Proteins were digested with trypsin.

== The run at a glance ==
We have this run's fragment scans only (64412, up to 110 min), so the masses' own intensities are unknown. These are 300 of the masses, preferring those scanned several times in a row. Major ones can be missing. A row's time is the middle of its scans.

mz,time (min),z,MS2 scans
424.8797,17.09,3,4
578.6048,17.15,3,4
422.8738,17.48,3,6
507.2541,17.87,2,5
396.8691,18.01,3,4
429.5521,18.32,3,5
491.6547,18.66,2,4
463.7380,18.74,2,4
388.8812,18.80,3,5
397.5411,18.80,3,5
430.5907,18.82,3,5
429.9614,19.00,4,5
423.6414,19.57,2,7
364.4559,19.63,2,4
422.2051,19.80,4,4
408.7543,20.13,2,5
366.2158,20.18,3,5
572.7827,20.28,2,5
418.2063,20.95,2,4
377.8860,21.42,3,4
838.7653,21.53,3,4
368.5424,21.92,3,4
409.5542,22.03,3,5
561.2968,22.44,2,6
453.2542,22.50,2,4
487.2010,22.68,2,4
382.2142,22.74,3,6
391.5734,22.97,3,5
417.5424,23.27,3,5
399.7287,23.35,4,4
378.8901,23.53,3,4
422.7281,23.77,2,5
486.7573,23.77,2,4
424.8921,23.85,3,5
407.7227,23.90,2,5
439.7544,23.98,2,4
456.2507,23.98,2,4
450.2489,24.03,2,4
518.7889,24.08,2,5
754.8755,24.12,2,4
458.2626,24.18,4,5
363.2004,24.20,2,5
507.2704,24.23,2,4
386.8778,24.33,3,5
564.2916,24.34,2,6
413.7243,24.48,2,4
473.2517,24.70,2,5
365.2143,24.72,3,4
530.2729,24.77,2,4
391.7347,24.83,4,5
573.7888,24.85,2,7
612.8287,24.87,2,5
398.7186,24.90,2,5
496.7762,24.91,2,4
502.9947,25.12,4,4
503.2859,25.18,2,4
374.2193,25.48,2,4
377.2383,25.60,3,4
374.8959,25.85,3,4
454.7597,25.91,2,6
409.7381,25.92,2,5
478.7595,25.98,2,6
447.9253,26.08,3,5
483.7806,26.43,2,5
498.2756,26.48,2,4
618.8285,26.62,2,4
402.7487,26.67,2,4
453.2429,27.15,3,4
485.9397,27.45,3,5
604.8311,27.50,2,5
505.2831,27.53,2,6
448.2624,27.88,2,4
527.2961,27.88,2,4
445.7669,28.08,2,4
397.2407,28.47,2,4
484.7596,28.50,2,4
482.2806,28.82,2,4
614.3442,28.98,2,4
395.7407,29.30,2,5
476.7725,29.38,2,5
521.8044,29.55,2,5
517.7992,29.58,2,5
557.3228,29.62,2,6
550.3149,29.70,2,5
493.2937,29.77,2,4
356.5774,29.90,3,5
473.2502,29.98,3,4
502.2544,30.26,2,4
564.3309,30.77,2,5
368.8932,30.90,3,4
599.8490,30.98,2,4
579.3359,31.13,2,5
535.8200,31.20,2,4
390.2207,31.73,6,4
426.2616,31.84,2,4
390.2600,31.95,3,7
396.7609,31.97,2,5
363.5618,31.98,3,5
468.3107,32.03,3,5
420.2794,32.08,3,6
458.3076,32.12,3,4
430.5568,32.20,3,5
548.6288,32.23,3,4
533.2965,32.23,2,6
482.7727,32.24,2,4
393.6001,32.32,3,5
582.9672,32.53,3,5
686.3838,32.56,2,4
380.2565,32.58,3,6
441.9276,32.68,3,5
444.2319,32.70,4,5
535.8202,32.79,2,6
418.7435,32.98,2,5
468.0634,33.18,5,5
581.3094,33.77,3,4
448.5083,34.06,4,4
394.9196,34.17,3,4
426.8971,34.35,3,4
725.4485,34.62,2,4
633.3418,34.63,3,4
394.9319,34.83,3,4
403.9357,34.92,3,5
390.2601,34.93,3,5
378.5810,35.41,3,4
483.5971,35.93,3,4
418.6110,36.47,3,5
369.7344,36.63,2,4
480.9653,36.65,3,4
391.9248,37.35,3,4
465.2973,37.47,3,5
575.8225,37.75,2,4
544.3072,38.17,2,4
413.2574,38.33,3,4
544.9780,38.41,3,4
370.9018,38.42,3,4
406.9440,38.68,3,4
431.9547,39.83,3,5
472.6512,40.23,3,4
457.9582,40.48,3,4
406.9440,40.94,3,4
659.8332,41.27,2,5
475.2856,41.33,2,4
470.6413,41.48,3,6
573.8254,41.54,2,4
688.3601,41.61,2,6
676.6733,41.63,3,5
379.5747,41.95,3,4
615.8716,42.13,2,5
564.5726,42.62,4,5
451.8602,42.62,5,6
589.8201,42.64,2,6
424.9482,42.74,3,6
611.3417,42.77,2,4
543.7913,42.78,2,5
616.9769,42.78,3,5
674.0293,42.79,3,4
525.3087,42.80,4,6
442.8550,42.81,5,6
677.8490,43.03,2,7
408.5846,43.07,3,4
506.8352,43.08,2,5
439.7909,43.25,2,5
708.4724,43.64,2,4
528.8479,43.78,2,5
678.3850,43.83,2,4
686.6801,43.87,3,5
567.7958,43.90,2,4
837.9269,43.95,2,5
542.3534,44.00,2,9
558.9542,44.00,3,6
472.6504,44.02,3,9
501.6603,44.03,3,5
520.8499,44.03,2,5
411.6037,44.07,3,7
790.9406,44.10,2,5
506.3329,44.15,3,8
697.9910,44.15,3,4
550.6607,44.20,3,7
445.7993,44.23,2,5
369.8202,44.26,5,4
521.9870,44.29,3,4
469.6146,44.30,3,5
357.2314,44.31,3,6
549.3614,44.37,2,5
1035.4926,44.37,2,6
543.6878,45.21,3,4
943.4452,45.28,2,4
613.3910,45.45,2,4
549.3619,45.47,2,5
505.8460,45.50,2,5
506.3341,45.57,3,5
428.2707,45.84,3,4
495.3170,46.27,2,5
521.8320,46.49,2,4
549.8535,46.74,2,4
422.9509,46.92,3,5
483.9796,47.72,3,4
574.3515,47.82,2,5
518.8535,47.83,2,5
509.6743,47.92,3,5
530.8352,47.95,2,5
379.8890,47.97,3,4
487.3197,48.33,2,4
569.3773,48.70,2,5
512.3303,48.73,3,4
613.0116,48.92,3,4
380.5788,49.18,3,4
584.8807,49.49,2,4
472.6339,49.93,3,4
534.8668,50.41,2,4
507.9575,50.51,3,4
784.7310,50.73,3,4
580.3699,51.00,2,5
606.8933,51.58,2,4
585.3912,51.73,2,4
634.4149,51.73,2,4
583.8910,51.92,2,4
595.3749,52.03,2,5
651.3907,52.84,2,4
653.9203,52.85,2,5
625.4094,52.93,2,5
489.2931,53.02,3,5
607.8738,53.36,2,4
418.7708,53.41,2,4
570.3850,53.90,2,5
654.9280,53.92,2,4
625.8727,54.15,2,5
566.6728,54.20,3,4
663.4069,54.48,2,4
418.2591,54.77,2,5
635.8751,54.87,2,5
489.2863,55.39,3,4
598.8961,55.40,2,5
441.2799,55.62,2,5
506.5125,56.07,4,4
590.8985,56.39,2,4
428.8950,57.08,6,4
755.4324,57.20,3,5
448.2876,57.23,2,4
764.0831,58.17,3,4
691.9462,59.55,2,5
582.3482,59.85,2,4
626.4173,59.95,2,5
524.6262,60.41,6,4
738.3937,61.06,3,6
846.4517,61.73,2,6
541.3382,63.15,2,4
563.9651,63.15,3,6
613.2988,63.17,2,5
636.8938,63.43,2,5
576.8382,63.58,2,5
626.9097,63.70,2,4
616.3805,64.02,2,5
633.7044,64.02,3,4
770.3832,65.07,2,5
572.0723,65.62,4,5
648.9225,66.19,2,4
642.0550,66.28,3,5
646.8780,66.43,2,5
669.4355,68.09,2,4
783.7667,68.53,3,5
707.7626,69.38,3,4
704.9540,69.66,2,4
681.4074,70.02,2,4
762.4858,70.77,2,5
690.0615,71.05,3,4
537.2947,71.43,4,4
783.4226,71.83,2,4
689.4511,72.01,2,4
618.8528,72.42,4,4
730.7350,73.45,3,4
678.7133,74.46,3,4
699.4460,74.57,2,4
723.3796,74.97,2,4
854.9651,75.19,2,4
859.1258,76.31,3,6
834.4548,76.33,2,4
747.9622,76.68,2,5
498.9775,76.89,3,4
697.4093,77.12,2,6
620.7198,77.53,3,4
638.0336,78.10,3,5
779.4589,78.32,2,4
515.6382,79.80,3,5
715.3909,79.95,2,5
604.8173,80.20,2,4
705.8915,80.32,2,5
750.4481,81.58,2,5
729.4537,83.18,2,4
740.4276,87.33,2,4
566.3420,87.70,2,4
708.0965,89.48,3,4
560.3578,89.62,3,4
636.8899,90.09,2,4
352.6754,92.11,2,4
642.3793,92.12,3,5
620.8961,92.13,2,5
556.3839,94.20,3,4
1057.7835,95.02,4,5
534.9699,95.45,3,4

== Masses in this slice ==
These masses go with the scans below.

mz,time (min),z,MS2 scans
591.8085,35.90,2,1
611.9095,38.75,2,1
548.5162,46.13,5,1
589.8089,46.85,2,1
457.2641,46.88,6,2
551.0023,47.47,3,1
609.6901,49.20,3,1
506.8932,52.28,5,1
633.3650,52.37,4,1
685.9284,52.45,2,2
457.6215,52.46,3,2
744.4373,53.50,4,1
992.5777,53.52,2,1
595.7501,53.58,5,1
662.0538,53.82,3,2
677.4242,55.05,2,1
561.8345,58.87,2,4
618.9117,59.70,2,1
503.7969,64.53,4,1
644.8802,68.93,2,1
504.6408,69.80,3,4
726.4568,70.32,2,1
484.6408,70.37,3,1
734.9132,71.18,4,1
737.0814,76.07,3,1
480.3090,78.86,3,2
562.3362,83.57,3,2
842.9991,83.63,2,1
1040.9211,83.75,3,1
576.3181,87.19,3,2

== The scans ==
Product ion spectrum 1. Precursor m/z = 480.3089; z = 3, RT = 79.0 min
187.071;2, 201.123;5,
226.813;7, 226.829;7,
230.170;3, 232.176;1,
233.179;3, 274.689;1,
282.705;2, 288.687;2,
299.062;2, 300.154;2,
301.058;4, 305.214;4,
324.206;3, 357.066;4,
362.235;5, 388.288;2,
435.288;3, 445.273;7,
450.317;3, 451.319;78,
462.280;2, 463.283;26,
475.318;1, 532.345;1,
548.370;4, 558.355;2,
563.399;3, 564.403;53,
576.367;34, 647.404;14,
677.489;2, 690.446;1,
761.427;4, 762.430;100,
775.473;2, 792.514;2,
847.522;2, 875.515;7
Annotation: {"187.071": "internal AD", "282.705": "y2++", "300.154": "internal LAD", "305.214": "whole tag", "362.235": "b1", "435.288": "a2", "445.273": "b2-H2O", "451.319": "y1", "463.283": "b2", "548.370": "a3", "558.355": "b3-H2O", "564.403": "y2", "576.367": "b3", "647.404": "b4", "677.489": "y3", "762.430": "b5", "792.514": "y4", "847.522": "a6", "875.515": "b6"}
Leading candidate: (+304.21)-GTLADILK(+304.21) 0.99

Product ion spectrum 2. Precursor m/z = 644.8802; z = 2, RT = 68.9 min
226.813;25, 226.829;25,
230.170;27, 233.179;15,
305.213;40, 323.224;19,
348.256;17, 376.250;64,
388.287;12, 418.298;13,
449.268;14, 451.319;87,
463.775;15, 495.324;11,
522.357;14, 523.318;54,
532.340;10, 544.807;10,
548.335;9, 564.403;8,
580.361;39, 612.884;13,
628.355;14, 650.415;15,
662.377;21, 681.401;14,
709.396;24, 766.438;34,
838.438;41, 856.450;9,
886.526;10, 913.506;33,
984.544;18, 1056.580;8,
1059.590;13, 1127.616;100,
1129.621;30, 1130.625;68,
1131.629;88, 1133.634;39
Annotation: nothing assigned
Leading candidate: unknown

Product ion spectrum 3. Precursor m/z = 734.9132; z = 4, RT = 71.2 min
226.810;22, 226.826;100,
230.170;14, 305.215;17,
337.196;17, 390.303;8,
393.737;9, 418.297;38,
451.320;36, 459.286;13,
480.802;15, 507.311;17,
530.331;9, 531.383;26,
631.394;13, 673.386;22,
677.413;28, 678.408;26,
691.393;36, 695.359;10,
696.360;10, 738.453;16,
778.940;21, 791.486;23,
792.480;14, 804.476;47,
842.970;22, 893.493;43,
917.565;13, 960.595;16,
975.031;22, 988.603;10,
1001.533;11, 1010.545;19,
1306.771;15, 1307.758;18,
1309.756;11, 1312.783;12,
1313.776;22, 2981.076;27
Annotation: {"226.826": "y3+++", "305.215": "whole tag", "480.802": "y6++", "507.311": "b2", "530.331": "y7++", "673.386": "b4-H2O", "691.393": "b4", "778.940": "y12++", "804.476": "b5", "842.970": "y13++", "893.493": "y14++", "917.565": "b6", "960.595": "y6", "975.031": "y15++", "988.603": "b7", "1001.533": "y16-H2O++", "1010.545": "y16++"}
Leading candidate: (+304.21)-TTPSIIAYTQDGET(-18.01)LVGQPAK(+304.21)R 0.35; or (+304.21)-TTPSIIAYTQD(-18.01)GETLVGQPAK(+304.21)R 0.35; or (+304.21)-TTPSIIAYTQDGE(-18.01)TLVGQPAK(+304.21)R 0.15
Too few site-determining ions to place the modification firmly.

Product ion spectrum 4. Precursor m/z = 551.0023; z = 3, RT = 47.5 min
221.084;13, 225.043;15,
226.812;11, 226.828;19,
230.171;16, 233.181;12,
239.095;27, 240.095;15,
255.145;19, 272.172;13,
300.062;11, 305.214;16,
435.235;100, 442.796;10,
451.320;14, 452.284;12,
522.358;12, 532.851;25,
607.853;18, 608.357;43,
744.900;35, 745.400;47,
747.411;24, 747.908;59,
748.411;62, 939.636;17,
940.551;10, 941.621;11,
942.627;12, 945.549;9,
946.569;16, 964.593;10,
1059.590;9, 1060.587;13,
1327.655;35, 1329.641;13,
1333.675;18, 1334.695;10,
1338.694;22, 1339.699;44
Annotation: {"305.214": "whole tag", "451.320": "y1", "522.358": "y2"}
Leading candidate: (+304.21)-RFAEAIHAK(+304.21) 0.90

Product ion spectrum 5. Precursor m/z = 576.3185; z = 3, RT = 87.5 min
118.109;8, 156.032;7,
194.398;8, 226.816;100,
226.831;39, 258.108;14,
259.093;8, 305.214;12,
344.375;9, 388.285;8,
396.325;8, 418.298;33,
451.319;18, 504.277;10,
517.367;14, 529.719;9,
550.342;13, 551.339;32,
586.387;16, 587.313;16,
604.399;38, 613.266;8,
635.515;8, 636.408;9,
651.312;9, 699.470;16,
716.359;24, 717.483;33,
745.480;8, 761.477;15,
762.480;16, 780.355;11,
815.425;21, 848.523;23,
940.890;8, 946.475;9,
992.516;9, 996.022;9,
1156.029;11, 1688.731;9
Annotation: {"305.214": "whole tag", "418.298": "b1", "504.277": "y4", "517.367": "b2", "586.387": "b3-H2O", "587.313": "y5-CH4SO", "604.399": "b3", "651.312": "y5", "699.470": "b4-H2O", "716.359": "y6-CH4SO", "717.483": "b4", "780.355": "y6", "815.425": "y7-CH4SO", "848.523": "b5"}
Leading candidate: (+304.21)-IVSIMVEM(+15.99)VETR 0.99

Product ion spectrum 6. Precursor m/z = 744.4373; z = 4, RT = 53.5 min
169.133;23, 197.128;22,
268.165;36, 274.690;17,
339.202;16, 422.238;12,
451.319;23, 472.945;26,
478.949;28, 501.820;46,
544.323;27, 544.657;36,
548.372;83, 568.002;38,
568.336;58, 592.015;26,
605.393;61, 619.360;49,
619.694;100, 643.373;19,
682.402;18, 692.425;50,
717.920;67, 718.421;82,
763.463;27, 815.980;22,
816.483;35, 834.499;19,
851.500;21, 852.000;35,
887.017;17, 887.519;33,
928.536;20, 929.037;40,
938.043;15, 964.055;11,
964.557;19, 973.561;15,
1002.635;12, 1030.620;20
Annotation: {"169.133": "internal PV-CO", "197.128": "internal PV", "268.165": "internal APV", "274.690": "y2++", "339.202": "internal APVA", "451.319": "y1", "478.949": "b8+++", "501.820": "b4++", "544.323": "b10+++", "544.657": "b10+++ isotope", "548.372": "y2", "568.002": "b11+++", "568.336": "b11+++ isotope", "605.393": "y3", "682.402": "b7++", "692.425": "y4", "717.920": "b8++", "718.421": "b8++ isotope", "763.463": "y5", "815.980": "b10++", "816.483": "y6-H2O", "834.499": "y6", "851.500": "b11++", "852.000": "b11++ isotope", "887.017": "b12++", "887.519": "b12++ isotope", "928.536": "b13-H2O++", "929.037": "b13-H2O++ isotope", "964.055": "b14-H2O++", "964.557": "b14-H2O++ isotope", "1002.635": "b4", "1030.620": "y8"}
Leading candidate: (+304.21)-GHAK(+304.21)PYTAPVAATAPVAASGPK(+304.21) 0.99

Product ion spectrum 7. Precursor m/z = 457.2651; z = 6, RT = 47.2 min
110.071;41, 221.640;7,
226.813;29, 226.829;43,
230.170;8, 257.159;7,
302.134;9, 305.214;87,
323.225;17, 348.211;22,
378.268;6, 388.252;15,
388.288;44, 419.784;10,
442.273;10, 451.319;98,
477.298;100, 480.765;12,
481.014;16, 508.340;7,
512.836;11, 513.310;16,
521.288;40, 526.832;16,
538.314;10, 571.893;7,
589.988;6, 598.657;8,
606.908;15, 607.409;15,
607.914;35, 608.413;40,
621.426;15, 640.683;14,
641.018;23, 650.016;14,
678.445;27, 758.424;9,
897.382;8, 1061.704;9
Annotation: {"110.071": "Imm-H", "305.214": "whole tag", "378.268": "a1", "451.319": "y1", "477.298": "b3++", "521.288": "b2", "526.832": "b4++", "621.426": "y3", "650.016": "b11+++", "678.445": "y4", "758.424": "b7++"}
Leading candidate: (+304.21)-TDK(+304.21)VYYHHTGHIGGIK(+304.21) 0.99

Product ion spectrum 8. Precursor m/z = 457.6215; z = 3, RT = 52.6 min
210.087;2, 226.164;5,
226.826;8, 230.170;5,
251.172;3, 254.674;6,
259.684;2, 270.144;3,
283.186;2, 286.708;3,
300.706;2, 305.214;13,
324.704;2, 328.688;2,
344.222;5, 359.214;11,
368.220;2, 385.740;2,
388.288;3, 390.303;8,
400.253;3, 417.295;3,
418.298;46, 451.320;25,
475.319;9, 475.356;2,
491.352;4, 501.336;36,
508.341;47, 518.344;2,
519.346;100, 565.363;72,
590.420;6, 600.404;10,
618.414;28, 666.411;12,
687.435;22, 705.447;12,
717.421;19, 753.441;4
Annotation: {"226.164": "y1++", "254.674": "y2++", "283.186": "y3++", "305.214": "whole tag", "324.704": "y4-H2O++", "368.220": "y5-H2O++", "390.303": "a1", "418.298": "b1", "451.320": "y1", "491.352": "a2", "501.336": "b2-H2O", "508.341": "y2", "519.346": "b2", "565.363": "y3", "590.420": "a3", "600.404": "b3-H2O", "618.414": "b3", "666.411": "y4", "687.435": "b4-H2O", "705.447": "b4", "753.441": "y5"}
Leading candidate: (+304.21)-LTVSTGGK(+304.21) 0.99

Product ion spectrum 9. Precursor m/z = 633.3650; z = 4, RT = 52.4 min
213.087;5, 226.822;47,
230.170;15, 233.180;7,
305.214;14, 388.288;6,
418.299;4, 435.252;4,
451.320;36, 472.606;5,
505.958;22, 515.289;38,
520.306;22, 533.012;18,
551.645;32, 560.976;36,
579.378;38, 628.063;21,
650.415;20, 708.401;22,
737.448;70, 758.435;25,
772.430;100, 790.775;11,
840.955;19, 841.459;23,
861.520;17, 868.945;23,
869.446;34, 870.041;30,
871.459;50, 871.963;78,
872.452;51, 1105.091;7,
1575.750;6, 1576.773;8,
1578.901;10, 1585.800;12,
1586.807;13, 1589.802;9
Annotation: {"305.214": "whole tag", "451.320": "y1", "472.606": "b6+++", "515.289": "b7+++", "560.976": "b8+++", "579.378": "y3", "650.415": "y4", "708.401": "b6++", "737.448": "y5", "772.430": "b7++", "840.955": "b8++", "841.459": "b8++ isotope"}
Leading candidate: (+304.21)-K(+304.21)REDFMQHISAGAK(+304.21) 0.99

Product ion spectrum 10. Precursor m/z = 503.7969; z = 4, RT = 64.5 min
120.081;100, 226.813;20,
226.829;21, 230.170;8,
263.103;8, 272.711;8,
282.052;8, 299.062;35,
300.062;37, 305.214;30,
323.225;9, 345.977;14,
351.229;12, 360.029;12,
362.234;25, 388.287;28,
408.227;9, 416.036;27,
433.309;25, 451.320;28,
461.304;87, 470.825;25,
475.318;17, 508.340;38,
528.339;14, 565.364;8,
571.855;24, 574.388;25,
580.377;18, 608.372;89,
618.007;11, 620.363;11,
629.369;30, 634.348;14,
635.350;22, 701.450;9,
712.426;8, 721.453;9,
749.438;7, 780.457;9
Annotation: {"120.081": "Imm-F", "263.103": "internal FD", "305.214": "whole tag", "362.234": "b1", "433.309": "a2", "451.320": "y1", "461.304": "b2", "470.825": "y3++", "508.340": "y2", "528.339": "y4++", "571.855": "y5++", "580.377": "a3", "608.372": "b3", "620.363": "y6-H2O++", "629.369": "y6++"}
Leading candidate: (+304.21)-GVFFDSDK(+304.21)GK(+304.21) 0.99

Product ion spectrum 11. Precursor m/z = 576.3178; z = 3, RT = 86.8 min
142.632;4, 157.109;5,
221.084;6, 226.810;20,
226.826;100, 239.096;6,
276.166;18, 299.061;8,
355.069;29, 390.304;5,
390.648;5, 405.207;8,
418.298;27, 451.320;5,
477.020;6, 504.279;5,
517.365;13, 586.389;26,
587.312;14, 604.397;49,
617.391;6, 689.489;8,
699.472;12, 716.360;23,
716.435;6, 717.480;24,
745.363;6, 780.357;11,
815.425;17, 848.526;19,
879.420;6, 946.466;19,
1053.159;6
Same precursor as scan 5. Shared peaks include scan 5's b1, b2, b3, b4, b5, y4 and y6.
Annotation: {"157.109": "y1-H2O", "276.166": "y2", "390.304": "a1", "405.207": "y3", "418.298": "b1", "504.279": "y4", "517.365": "b2", "586.389": "b3-H2O", "587.312": "y5-CH4SO", "604.397": "b3", "689.489": "a4", "699.472": "b4-H2O", "716.360": "y6-CH4SO", "717.480": "b4", "780.357": "y6", "815.425": "y7-CH4SO", "848.526": "b5", "879.420": "y7", "946.466": "y8-CH4SO"}
Leading candidate: (+304.21)-IVSIMVEM(+15.99)VETR 0.99

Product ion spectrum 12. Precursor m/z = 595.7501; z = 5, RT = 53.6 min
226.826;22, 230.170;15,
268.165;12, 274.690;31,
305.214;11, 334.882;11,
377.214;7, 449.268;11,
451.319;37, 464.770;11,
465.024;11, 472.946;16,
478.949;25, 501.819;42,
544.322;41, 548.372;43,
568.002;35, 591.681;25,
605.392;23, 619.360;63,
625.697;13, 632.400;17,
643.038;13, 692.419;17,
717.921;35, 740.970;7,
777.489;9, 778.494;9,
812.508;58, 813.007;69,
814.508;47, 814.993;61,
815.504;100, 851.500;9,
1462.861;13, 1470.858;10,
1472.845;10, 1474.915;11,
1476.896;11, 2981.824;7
The same neutral mass as scan 6, in a different charge state and at about the same time. Shared peaks include scan 6's b10+++, b11++, b11+++, y1, y2, y2++, y3 and y4.
Annotation: {"268.165": "internal APV", "274.690": "y2++", "305.214": "whole tag", "334.882": "b4+++", "451.319": "y1", "478.949": "b8+++", "501.819": "b4++", "544.322": "b10+++", "548.372": "y2", "568.002": "b11+++", "591.681": "b12+++", "605.392": "y3", "692.419": "y4", "717.921": "b8++", "851.500": "b11++"}
Leading candidate: (+304.21)-GHAK(+304.21)PYTAPVAATAPVAASGPK(+304.21) 0.90

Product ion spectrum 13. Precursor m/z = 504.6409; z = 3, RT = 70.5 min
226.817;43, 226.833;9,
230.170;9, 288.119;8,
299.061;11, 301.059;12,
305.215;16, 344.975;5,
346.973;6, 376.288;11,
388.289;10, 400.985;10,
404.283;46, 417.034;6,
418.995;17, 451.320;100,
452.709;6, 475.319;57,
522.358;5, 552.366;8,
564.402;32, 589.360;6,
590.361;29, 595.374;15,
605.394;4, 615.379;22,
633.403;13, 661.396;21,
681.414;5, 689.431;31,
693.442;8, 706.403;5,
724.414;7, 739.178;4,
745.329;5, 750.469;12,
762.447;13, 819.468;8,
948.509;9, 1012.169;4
Annotation: {"288.119": "internal TGE", "305.215": "whole tag", "376.288": "a1", "404.283": "b1", "451.320": "y1", "475.319": "b2", "564.402": "y2", "633.403": "a3", "661.396": "b3", "693.442": "y3", "750.469": "y4", "762.447": "b4", "819.468": "b5", "948.509": "b6"}
Leading candidate: (+304.21)-VAWTGELK(+304.21) 0.99

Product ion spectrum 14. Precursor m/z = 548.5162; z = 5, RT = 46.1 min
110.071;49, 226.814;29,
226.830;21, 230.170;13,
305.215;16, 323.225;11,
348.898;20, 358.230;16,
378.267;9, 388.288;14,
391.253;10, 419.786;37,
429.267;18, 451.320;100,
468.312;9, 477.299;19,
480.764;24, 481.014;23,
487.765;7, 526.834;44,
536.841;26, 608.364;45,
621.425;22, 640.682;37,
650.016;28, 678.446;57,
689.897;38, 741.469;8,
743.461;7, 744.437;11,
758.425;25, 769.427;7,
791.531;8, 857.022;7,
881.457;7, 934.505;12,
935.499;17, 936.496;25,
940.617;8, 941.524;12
The same neutral mass as scan 7, in a different charge state. Recurring here: scan 7's b3++, b4++, b7++, b11+++, y1, y3 and y4.
Annotation: {"110.071": "Imm-H", "305.215": "whole tag", "378.267": "a1", "451.320": "y1", "477.299": "b3++", "526.834": "b4++", "608.364": "b5++", "621.425": "y3", "650.016": "b11+++", "678.446": "y4", "689.897": "b6++", "758.425": "b7++", "791.531": "y5"}
Leading candidate: (+304.21)-TDK(+304.21)VYYHHTGHIGGIK(+304.21) 0.99

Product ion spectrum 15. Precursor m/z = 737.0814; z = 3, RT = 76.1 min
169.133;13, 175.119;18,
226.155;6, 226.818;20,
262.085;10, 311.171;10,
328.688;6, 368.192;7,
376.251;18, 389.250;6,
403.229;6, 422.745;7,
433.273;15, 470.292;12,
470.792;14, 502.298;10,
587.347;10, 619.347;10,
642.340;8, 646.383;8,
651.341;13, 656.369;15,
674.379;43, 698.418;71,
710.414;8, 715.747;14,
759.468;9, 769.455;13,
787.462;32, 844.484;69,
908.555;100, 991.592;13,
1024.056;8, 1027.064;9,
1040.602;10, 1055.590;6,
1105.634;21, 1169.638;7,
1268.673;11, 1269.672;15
Annotation: {"175.119": "y1", "262.085": "internal NM(+15.99)", "311.171": "internal PVN", "368.192": "internal GPVN", "376.251": "b1", "403.229": "y3", "433.273": "b2", "502.298": "y4", "587.347": "b4", "646.383": "a5", "656.369": "b5-H2O", "674.379": "b5", "698.418": "y6", "715.747": "precursor-CH4SO+++", "759.468": "a6", "769.455": "b6-H2O", "787.462": "b6", "844.484": "b7", "908.555": "y8", "991.592": "y9-CH4SO", "1040.602": "b9", "1055.590": "y9", "1105.634": "y10-CH4SO", "1169.638": "y10"}
Leading candidate: (+304.21)-AGPGSLGPVNM(+15.99)PIPVVIDR 0.99

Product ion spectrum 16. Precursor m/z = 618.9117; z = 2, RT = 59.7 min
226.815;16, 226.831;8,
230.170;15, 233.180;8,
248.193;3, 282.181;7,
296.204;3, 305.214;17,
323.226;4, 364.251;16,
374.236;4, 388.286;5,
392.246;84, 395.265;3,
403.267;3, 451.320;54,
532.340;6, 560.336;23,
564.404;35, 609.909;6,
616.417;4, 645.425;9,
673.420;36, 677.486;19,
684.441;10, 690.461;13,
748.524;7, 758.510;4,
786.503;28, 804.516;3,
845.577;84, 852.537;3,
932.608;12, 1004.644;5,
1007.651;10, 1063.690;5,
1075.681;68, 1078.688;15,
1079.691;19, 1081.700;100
Annotation: nothing assigned
Leading candidate: not identified

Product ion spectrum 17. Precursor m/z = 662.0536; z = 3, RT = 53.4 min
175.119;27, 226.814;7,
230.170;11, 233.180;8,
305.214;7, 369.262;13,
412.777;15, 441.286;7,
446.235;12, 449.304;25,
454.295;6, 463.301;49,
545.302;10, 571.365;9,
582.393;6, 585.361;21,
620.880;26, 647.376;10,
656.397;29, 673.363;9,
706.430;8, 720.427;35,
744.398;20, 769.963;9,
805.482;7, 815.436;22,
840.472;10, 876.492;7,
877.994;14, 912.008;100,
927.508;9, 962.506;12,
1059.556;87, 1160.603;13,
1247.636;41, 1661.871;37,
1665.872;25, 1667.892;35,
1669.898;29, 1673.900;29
Annotation: {"175.119": "y1", "305.214": "whole tag", "369.262": "b1++", "412.777": "b2++", "446.235": "y4", "454.295": "b3-H2O++", "463.301": "b3++", "545.302": "y5", "585.361": "b5++", "620.880": "b6++", "656.397": "b7++", "673.363": "y6", "720.427": "b8++", "744.398": "y7", "769.963": "b9++", "805.482": "b10++", "815.436": "y8", "962.506": "y9", "1059.556": "y10", "1160.603": "y11", "1247.636": "y12"}
Leading candidate: (+304.21)-K(+304.21)STPFAAQVAAER 0.99

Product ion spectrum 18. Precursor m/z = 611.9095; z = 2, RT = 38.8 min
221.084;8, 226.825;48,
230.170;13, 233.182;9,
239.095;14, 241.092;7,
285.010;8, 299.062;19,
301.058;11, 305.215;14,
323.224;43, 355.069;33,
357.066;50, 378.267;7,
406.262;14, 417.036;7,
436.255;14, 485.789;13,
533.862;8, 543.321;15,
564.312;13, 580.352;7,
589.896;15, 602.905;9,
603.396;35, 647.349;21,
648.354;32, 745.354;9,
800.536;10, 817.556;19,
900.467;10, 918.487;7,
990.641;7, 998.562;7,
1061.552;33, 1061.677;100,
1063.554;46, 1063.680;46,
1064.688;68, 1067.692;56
Annotation: nothing assigned
Leading candidate: no confident match

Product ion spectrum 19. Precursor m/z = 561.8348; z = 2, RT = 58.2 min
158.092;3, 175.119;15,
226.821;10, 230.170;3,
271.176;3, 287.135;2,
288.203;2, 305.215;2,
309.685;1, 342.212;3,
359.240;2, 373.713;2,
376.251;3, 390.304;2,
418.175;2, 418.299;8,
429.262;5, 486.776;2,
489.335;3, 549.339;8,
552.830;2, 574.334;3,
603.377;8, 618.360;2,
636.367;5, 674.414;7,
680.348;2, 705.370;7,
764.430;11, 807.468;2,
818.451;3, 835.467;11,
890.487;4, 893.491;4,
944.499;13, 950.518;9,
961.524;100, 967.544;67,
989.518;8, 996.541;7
Annotation: {"158.092": "y1-NH3", "175.119": "y1", "271.176": "y2-NH3", "287.135": "internal SQA", "288.203": "y2", "305.215": "whole tag", "342.212": "y3-NH3", "359.240": "y3", "390.304": "a1", "418.175": "internal MSQA", "418.299": "b1", "549.339": "b2", "552.830": "precursor-H2O++", "574.334": "y5", "618.360": "b3-H2O", "636.367": "b3", "705.370": "y6", "764.430": "b4", "807.468": "a5", "835.467": "b5"}
Leading candidate: (+304.21)-LMSQALR 0.75; or (+304.21)-LMSQAIR 0.25
Leucine and isoleucine cannot be told apart here.

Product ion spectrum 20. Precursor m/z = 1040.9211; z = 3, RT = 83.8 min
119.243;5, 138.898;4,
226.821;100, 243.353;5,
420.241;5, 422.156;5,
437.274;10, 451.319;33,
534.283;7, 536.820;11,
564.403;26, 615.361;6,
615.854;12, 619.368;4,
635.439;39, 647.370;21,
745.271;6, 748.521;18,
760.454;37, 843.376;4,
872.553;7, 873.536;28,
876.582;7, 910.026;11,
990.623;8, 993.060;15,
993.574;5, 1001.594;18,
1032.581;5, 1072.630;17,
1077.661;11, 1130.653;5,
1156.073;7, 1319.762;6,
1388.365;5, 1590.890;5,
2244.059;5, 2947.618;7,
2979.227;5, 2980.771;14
Annotation: {"420.241": "b1", "451.319": "y1", "534.283": "b2", "564.403": "y2", "619.368": "a3", "635.439": "y3", "647.370": "b3", "748.521": "y4", "760.454": "b4", "873.536": "b5", "876.582": "y5", "990.623": "y6", "1001.594": "b6", "1072.630": "b7", "1077.661": "y7", "1319.762": "y9"}
Leading candidate: (+304.21)-N(+0.98)NILLQAGTSTLAQANQSNQLALK(+304.21) 0.95

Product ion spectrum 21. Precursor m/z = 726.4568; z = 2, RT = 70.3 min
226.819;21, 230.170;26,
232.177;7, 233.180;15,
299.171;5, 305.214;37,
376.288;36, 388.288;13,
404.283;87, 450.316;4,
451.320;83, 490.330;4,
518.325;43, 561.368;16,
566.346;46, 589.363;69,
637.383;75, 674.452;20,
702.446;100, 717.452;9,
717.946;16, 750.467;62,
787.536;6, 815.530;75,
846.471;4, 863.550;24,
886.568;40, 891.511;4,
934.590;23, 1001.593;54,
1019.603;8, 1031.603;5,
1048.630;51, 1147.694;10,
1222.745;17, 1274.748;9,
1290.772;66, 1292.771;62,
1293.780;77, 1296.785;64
Annotation: {"299.171": "internal NAL", "305.214": "whole tag", "376.288": "a1", "404.283": "b1", "451.320": "y1", "490.330": "a2", "518.325": "b2", "561.368": "a3", "566.346": "y2", "589.363": "b3", "637.383": "y3", "674.452": "a4", "702.446": "b4", "717.452": "precursor-H2O++", "717.946": "precursor-NH3++", "750.467": "y4", "787.536": "a5", "815.530": "b5", "863.550": "y5", "886.568": "b6", "934.590": "y6", "1001.593": "b7", "1031.603": "y7-NH3", "1048.630": "y7"}
Leading candidate: (+304.21)-VNALLADK(+304.21) 0.99

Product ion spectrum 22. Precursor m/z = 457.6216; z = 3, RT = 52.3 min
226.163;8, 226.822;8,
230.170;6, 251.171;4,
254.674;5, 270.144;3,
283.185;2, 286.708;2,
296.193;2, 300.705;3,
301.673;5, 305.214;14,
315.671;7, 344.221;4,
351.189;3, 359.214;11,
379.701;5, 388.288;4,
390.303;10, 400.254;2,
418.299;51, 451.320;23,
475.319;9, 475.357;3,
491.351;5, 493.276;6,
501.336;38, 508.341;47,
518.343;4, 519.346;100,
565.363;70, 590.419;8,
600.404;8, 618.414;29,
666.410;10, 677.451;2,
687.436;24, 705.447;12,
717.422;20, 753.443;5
The same precursor as scan 8 and at about the same time. Recurring here: that scan's y1, y1++, y2, y2++, y3, y3++, y4 and y5.
Annotation: {"226.163": "y1++", "254.674": "y2++", "283.185": "y3++", "305.214": "whole tag", "390.303": "a1", "418.299": "b1", "451.320": "y1", "491.351": "a2", "501.336": "b2-H2O", "508.341": "y2", "519.346": "b2", "565.363": "y3", "590.419": "a3", "600.404": "b3-H2O", "618.414": "b3", "666.410": "y4", "677.451": "a4", "687.436": "b4-H2O", "705.447": "b4", "753.443": "y5"}
Leading candidate: (+304.21)-LTVSTGGK(+304.21) 0.99

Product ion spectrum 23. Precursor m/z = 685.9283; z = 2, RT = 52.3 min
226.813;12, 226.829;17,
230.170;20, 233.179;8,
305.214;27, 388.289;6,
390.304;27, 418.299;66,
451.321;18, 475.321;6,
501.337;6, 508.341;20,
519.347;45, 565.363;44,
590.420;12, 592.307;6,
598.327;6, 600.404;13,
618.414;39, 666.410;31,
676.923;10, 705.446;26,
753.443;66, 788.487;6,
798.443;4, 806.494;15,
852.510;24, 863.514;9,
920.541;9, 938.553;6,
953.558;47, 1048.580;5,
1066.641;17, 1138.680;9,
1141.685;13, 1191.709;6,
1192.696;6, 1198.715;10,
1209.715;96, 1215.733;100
The same neutral mass as scan 8, in a different charge state and at about the same time. The peaks in common include scan 8's b2, b3, b4, y1, y2, y3, y4 and y5.
Annotation: {"305.214": "whole tag", "390.304": "a1", "418.299": "b1", "451.321": "y1", "501.337": "b2-H2O", "508.341": "y2", "519.347": "b2", "565.363": "y3", "590.420": "a3", "600.404": "b3-H2O", "618.414": "b3", "666.410": "y4", "676.923": "precursor-H2O++", "705.446": "b4", "753.443": "y5", "788.487": "b5-H2O", "806.494": "b5", "852.510": "y6", "863.514": "b6", "920.541": "b7", "953.558": "y7"}
Leading candidate: (+304.21)-LTVSTGGK(+304.21) 0.99

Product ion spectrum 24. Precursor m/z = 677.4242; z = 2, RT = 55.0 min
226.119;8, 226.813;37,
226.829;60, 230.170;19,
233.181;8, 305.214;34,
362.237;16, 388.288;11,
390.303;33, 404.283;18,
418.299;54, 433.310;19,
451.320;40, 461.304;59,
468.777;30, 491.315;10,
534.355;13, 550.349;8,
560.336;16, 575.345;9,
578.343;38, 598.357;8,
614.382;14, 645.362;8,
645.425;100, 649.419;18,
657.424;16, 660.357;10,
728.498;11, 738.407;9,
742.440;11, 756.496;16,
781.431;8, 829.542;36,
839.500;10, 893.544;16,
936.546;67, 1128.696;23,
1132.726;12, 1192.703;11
Annotation: {"305.214": "whole tag", "362.237": "b1", "433.310": "a2", "451.320": "y1", "461.304": "b2", "534.355": "y2-CH4SO", "598.357": "y2", "645.425": "precursor-CH4SO++", "657.424": "b4", "728.498": "a5", "756.496": "b5", "829.542": "y5-CH4SO", "893.544": "y5"}
Leading candidate: (+304.21)-GVPVVM(+15.99)K(+304.21) 0.98

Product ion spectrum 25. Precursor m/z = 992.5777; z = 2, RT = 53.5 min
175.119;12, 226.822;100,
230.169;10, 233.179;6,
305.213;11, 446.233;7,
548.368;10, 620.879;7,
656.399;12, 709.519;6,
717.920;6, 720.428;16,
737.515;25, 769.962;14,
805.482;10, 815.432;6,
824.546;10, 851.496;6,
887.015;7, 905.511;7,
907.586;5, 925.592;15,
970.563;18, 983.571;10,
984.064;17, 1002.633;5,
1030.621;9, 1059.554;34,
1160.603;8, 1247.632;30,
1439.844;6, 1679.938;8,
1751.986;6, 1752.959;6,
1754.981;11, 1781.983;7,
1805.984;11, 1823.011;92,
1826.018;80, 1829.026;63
Same neutral mass as scan 17, in a different charge state and at about the same time. Recurring here: scan 17's b9++, b10++, y1, y4, y8, y10, y11 and y12.
Annotation: {"175.119": "y1", "305.213": "whole tag", "446.233": "y4", "620.879": "b6++", "656.399": "b7++", "709.519": "a1", "720.428": "b8++", "737.515": "b1", "769.962": "b9++", "805.482": "b10++", "815.432": "y8", "824.546": "b2", "905.511": "b12++", "907.586": "b3-H2O", "925.592": "b3", "983.571": "precursor-H2O++", "984.064": "precursor-NH3++", "1059.554": "y10", "1160.603": "y11", "1247.632": "y12", "1439.844": "b8"}
Leading candidate: (+304.21)-K(+304.21)STPFAAQVAAER 0.99

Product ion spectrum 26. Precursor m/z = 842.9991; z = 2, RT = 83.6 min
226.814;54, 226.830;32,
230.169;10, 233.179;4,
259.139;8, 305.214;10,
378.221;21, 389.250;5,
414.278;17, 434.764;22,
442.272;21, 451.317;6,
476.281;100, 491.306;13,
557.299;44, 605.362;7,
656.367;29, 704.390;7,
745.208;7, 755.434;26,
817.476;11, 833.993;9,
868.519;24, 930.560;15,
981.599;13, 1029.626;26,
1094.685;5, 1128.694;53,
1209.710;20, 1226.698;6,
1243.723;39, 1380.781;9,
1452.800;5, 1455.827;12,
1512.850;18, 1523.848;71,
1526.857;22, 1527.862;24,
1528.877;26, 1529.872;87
Annotation: {"259.139": "y2-NH3", "305.214": "whole tag", "389.250": "y3", "414.278": "a1", "442.272": "b1", "476.281": "y4", "491.306": "b6++", "557.299": "b2", "605.362": "b8++", "656.367": "b3", "704.390": "y6", "755.434": "b4", "817.476": "y7", "833.993": "precursor-H2O++", "868.519": "b5", "930.560": "y8", "981.599": "b6", "1029.626": "y9", "1094.685": "b7", "1128.694": "y10", "1209.710": "b8", "1226.698": "y11-NH3", "1243.723": "y11"}
Leading candidate: (+304.21)-HDVVILLDSITR 0.99

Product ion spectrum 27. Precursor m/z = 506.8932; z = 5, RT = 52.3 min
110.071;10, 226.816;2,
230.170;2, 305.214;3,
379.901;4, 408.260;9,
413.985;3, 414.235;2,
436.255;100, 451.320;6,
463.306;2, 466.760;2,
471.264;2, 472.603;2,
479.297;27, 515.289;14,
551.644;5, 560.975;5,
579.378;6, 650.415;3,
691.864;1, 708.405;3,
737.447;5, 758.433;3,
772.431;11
Same neutral mass as scan 9, at another charge and at about the same time. The peaks in common include scan 9's b6+++, b7++, b7+++, b8+++, y1, y3, y4 and y5.
Annotation: {"110.071": "Imm-H", "305.214": "whole tag", "379.901": "b4+++", "451.320": "y1", "472.603": "b6+++", "515.289": "b7+++", "560.975": "b8+++", "579.378": "y3", "650.415": "y4", "708.405": "b6++", "737.447": "y5", "772.431": "b7++"}
Leading candidate: (+304.21)-K(+304.21)REDFMQHISAGAK(+304.21) 0.99

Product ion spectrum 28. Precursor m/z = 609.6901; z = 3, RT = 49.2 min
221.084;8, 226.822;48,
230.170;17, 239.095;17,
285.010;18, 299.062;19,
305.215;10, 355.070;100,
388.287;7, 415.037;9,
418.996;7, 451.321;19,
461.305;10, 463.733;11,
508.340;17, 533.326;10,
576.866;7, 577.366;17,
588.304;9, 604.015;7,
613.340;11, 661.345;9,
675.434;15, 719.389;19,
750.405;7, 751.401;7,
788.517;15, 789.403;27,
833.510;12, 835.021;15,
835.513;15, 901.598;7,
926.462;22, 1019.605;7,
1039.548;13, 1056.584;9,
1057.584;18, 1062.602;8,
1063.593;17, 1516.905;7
Annotation: {"305.215": "whole tag", "463.733": "y8++", "604.015": "precursor-NH3+++", "661.345": "y6", "675.434": "b3", "788.517": "b4", "789.403": "y7", "901.598": "b5", "926.462": "y8", "1039.548": "y9"}
Leading candidate: LK(+304.21)EIIHQQMGGLR 0.85

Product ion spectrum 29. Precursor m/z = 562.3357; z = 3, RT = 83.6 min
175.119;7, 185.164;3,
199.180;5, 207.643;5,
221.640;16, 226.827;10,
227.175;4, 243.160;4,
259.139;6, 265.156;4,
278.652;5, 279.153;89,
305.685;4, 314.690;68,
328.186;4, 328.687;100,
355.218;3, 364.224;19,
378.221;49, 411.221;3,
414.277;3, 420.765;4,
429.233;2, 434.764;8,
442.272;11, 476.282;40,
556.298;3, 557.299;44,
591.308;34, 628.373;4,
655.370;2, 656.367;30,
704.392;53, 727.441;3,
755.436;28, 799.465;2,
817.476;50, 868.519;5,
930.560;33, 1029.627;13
The same neutral mass as scan 26, at another charge and at about the same time. The peaks in common include scan 26's b3, b4, b5, y4, y6, y7, y8 and y9.
Annotation: {"175.119": "y1", "199.180": "internal IL-CO", "221.640": "b1++", "227.175": "internal IL", "259.139": "y2-NH3", "279.153": "b2++", "328.687": "b3++", "378.221": "b4++", "414.277": "a1", "429.233": "internal LLDS", "434.764": "b5++", "442.272": "b1", "476.282": "y4", "557.299": "b2", "591.308": "y5", "628.373": "a3", "656.367": "b3", "704.392": "y6", "727.441": "a4", "755.436": "b4", "799.465": "y7-H2O", "817.476": "y7", "868.519": "b5", "930.560": "y8", "1029.627": "y9"}
Leading candidate: (+304.21)-HDVVILLDSITR 0.99

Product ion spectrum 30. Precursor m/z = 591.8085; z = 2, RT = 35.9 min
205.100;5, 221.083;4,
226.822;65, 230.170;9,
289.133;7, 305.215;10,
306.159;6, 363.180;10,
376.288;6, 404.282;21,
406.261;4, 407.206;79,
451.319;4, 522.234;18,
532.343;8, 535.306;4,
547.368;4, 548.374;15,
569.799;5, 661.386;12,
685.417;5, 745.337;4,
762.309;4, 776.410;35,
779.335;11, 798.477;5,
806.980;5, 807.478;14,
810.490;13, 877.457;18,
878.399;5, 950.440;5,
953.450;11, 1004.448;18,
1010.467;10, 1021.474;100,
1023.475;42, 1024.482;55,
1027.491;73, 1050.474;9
Annotation: {"289.133": "y2-NH3", "305.215": "whole tag", "306.159": "y2", "376.288": "a1", "404.282": "b1", "407.206": "y3", "522.234": "y4", "532.343": "b2", "661.386": "b3", "762.309": "y6-NH3", "776.410": "b4", "779.335": "y6", "877.457": "b5"}
Leading candidate: (+304.21)-VQEDTMR 0.99

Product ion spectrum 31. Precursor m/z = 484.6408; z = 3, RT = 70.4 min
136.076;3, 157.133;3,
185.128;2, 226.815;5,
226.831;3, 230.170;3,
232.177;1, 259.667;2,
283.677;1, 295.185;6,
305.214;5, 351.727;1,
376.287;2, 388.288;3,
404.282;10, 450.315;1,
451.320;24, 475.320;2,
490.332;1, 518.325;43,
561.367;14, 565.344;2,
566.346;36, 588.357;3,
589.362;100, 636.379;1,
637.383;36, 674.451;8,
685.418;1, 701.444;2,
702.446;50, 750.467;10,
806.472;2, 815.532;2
Same neutral mass as scan 21, in a different charge state and at about the same time. The peaks in common include scan 21's b2, b3, b4, b5, y1, y2, y3 and y4.
Annotation: {"157.133": "internal AL-CO", "185.128": "internal AL", "283.677": "y2++", "305.214": "whole tag", "376.287": "a1", "404.282": "b1", "451.320": "y1", "490.332": "a2", "518.325": "b2", "561.367": "a3", "566.346": "y2", "589.362": "b3", "637.383": "y3", "674.451": "a4", "685.418": "b4-NH3", "702.446": "b4", "750.467": "y4", "815.532": "b5"}
Leading candidate: (+304.21)-VNALLADK(+304.21) 0.99

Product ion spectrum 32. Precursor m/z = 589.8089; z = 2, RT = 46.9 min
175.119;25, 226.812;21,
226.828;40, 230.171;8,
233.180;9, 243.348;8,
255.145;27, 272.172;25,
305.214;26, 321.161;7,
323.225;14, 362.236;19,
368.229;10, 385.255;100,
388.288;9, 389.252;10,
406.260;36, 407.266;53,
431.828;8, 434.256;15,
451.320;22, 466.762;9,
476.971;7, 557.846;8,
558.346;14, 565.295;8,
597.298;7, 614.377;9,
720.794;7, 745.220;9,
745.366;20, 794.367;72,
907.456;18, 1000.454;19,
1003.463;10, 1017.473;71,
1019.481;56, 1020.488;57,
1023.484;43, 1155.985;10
Annotation: {"175.119": "y1", "255.145": "y2-NH3", "272.172": "y2", "305.214": "whole tag", "368.229": "y3-NH3", "385.255": "y3", "406.260": "a1", "434.256": "b1", "565.295": "b2", "597.298": "y5-NH3", "745.366": "y6", "794.367": "b4", "907.456": "b5"}
Leading candidate: (+304.21)-EMNDLPR 0.75

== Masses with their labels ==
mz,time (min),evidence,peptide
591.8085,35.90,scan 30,(+304.21)-VQEDTMR
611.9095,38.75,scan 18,not assigned
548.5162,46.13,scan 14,(+304.21)-TDK(+304.21)VYYHHTGHIGGIK(+304.21)
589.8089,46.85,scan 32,(+304.21)-EMNDLPR (uncertain)
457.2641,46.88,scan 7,(+304.21)-TDK(+304.21)VYYHHTGHIGGIK(+304.21)
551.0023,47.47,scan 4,(+304.21)-RFAEAIHAK(+304.21)
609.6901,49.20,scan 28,LK(+304.21)EIIHQQMGGLR
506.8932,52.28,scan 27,(+304.21)-K(+304.21)REDFMQHISAGAK(+304.21)
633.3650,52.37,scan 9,(+304.21)-K(+304.21)REDFMQHISAGAK(+304.21)
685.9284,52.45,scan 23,(+304.21)-LTVSTGGK(+304.21)
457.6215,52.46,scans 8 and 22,(+304.21)-LTVSTGGK(+304.21)
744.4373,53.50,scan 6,(+304.21)-GHAK(+304.21)PYTAPVAATAPVAASGPK(+304.21)
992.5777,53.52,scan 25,(+304.21)-K(+304.21)STPFAAQVAAER
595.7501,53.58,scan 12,(+304.21)-GHAK(+304.21)PYTAPVAATAPVAASGPK(+304.21)
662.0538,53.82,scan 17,(+304.21)-K(+304.21)STPFAAQVAAER
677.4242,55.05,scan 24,(+304.21)-GVPVVM(+15.99)K(+304.21)
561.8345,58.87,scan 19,(+304.21)-LMSQALR (I or L uncertain)
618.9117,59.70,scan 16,not assigned
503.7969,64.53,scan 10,(+304.21)-GVFFDSDK(+304.21)GK(+304.21)
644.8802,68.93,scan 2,not assigned
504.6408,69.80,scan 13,(+304.21)-VAWTGELK(+304.21)
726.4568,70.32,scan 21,(+304.21)-VNALLADK(+304.21)
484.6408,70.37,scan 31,(+304.21)-VNALLADK(+304.21)
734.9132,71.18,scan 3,(+304.21)-TTPSIIAYTQDGET(-18.01)LVGQPAK(+304.21)R (site uncertain)
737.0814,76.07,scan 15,(+304.21)-AGPGSLGPVNM(+15.99)PIPVVIDR
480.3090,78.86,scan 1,(+304.21)-GTLADILK(+304.21)
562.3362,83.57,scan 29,(+304.21)-HDVVILLDSITR
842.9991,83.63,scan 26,(+304.21)-HDVVILLDSITR
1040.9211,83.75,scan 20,(+304.21)-N(+0.98)NILLQAGTSTLAQANQSNQLALK(+304.21)
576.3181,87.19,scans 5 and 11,(+304.21)-IVSIMVEM(+15.99)VETR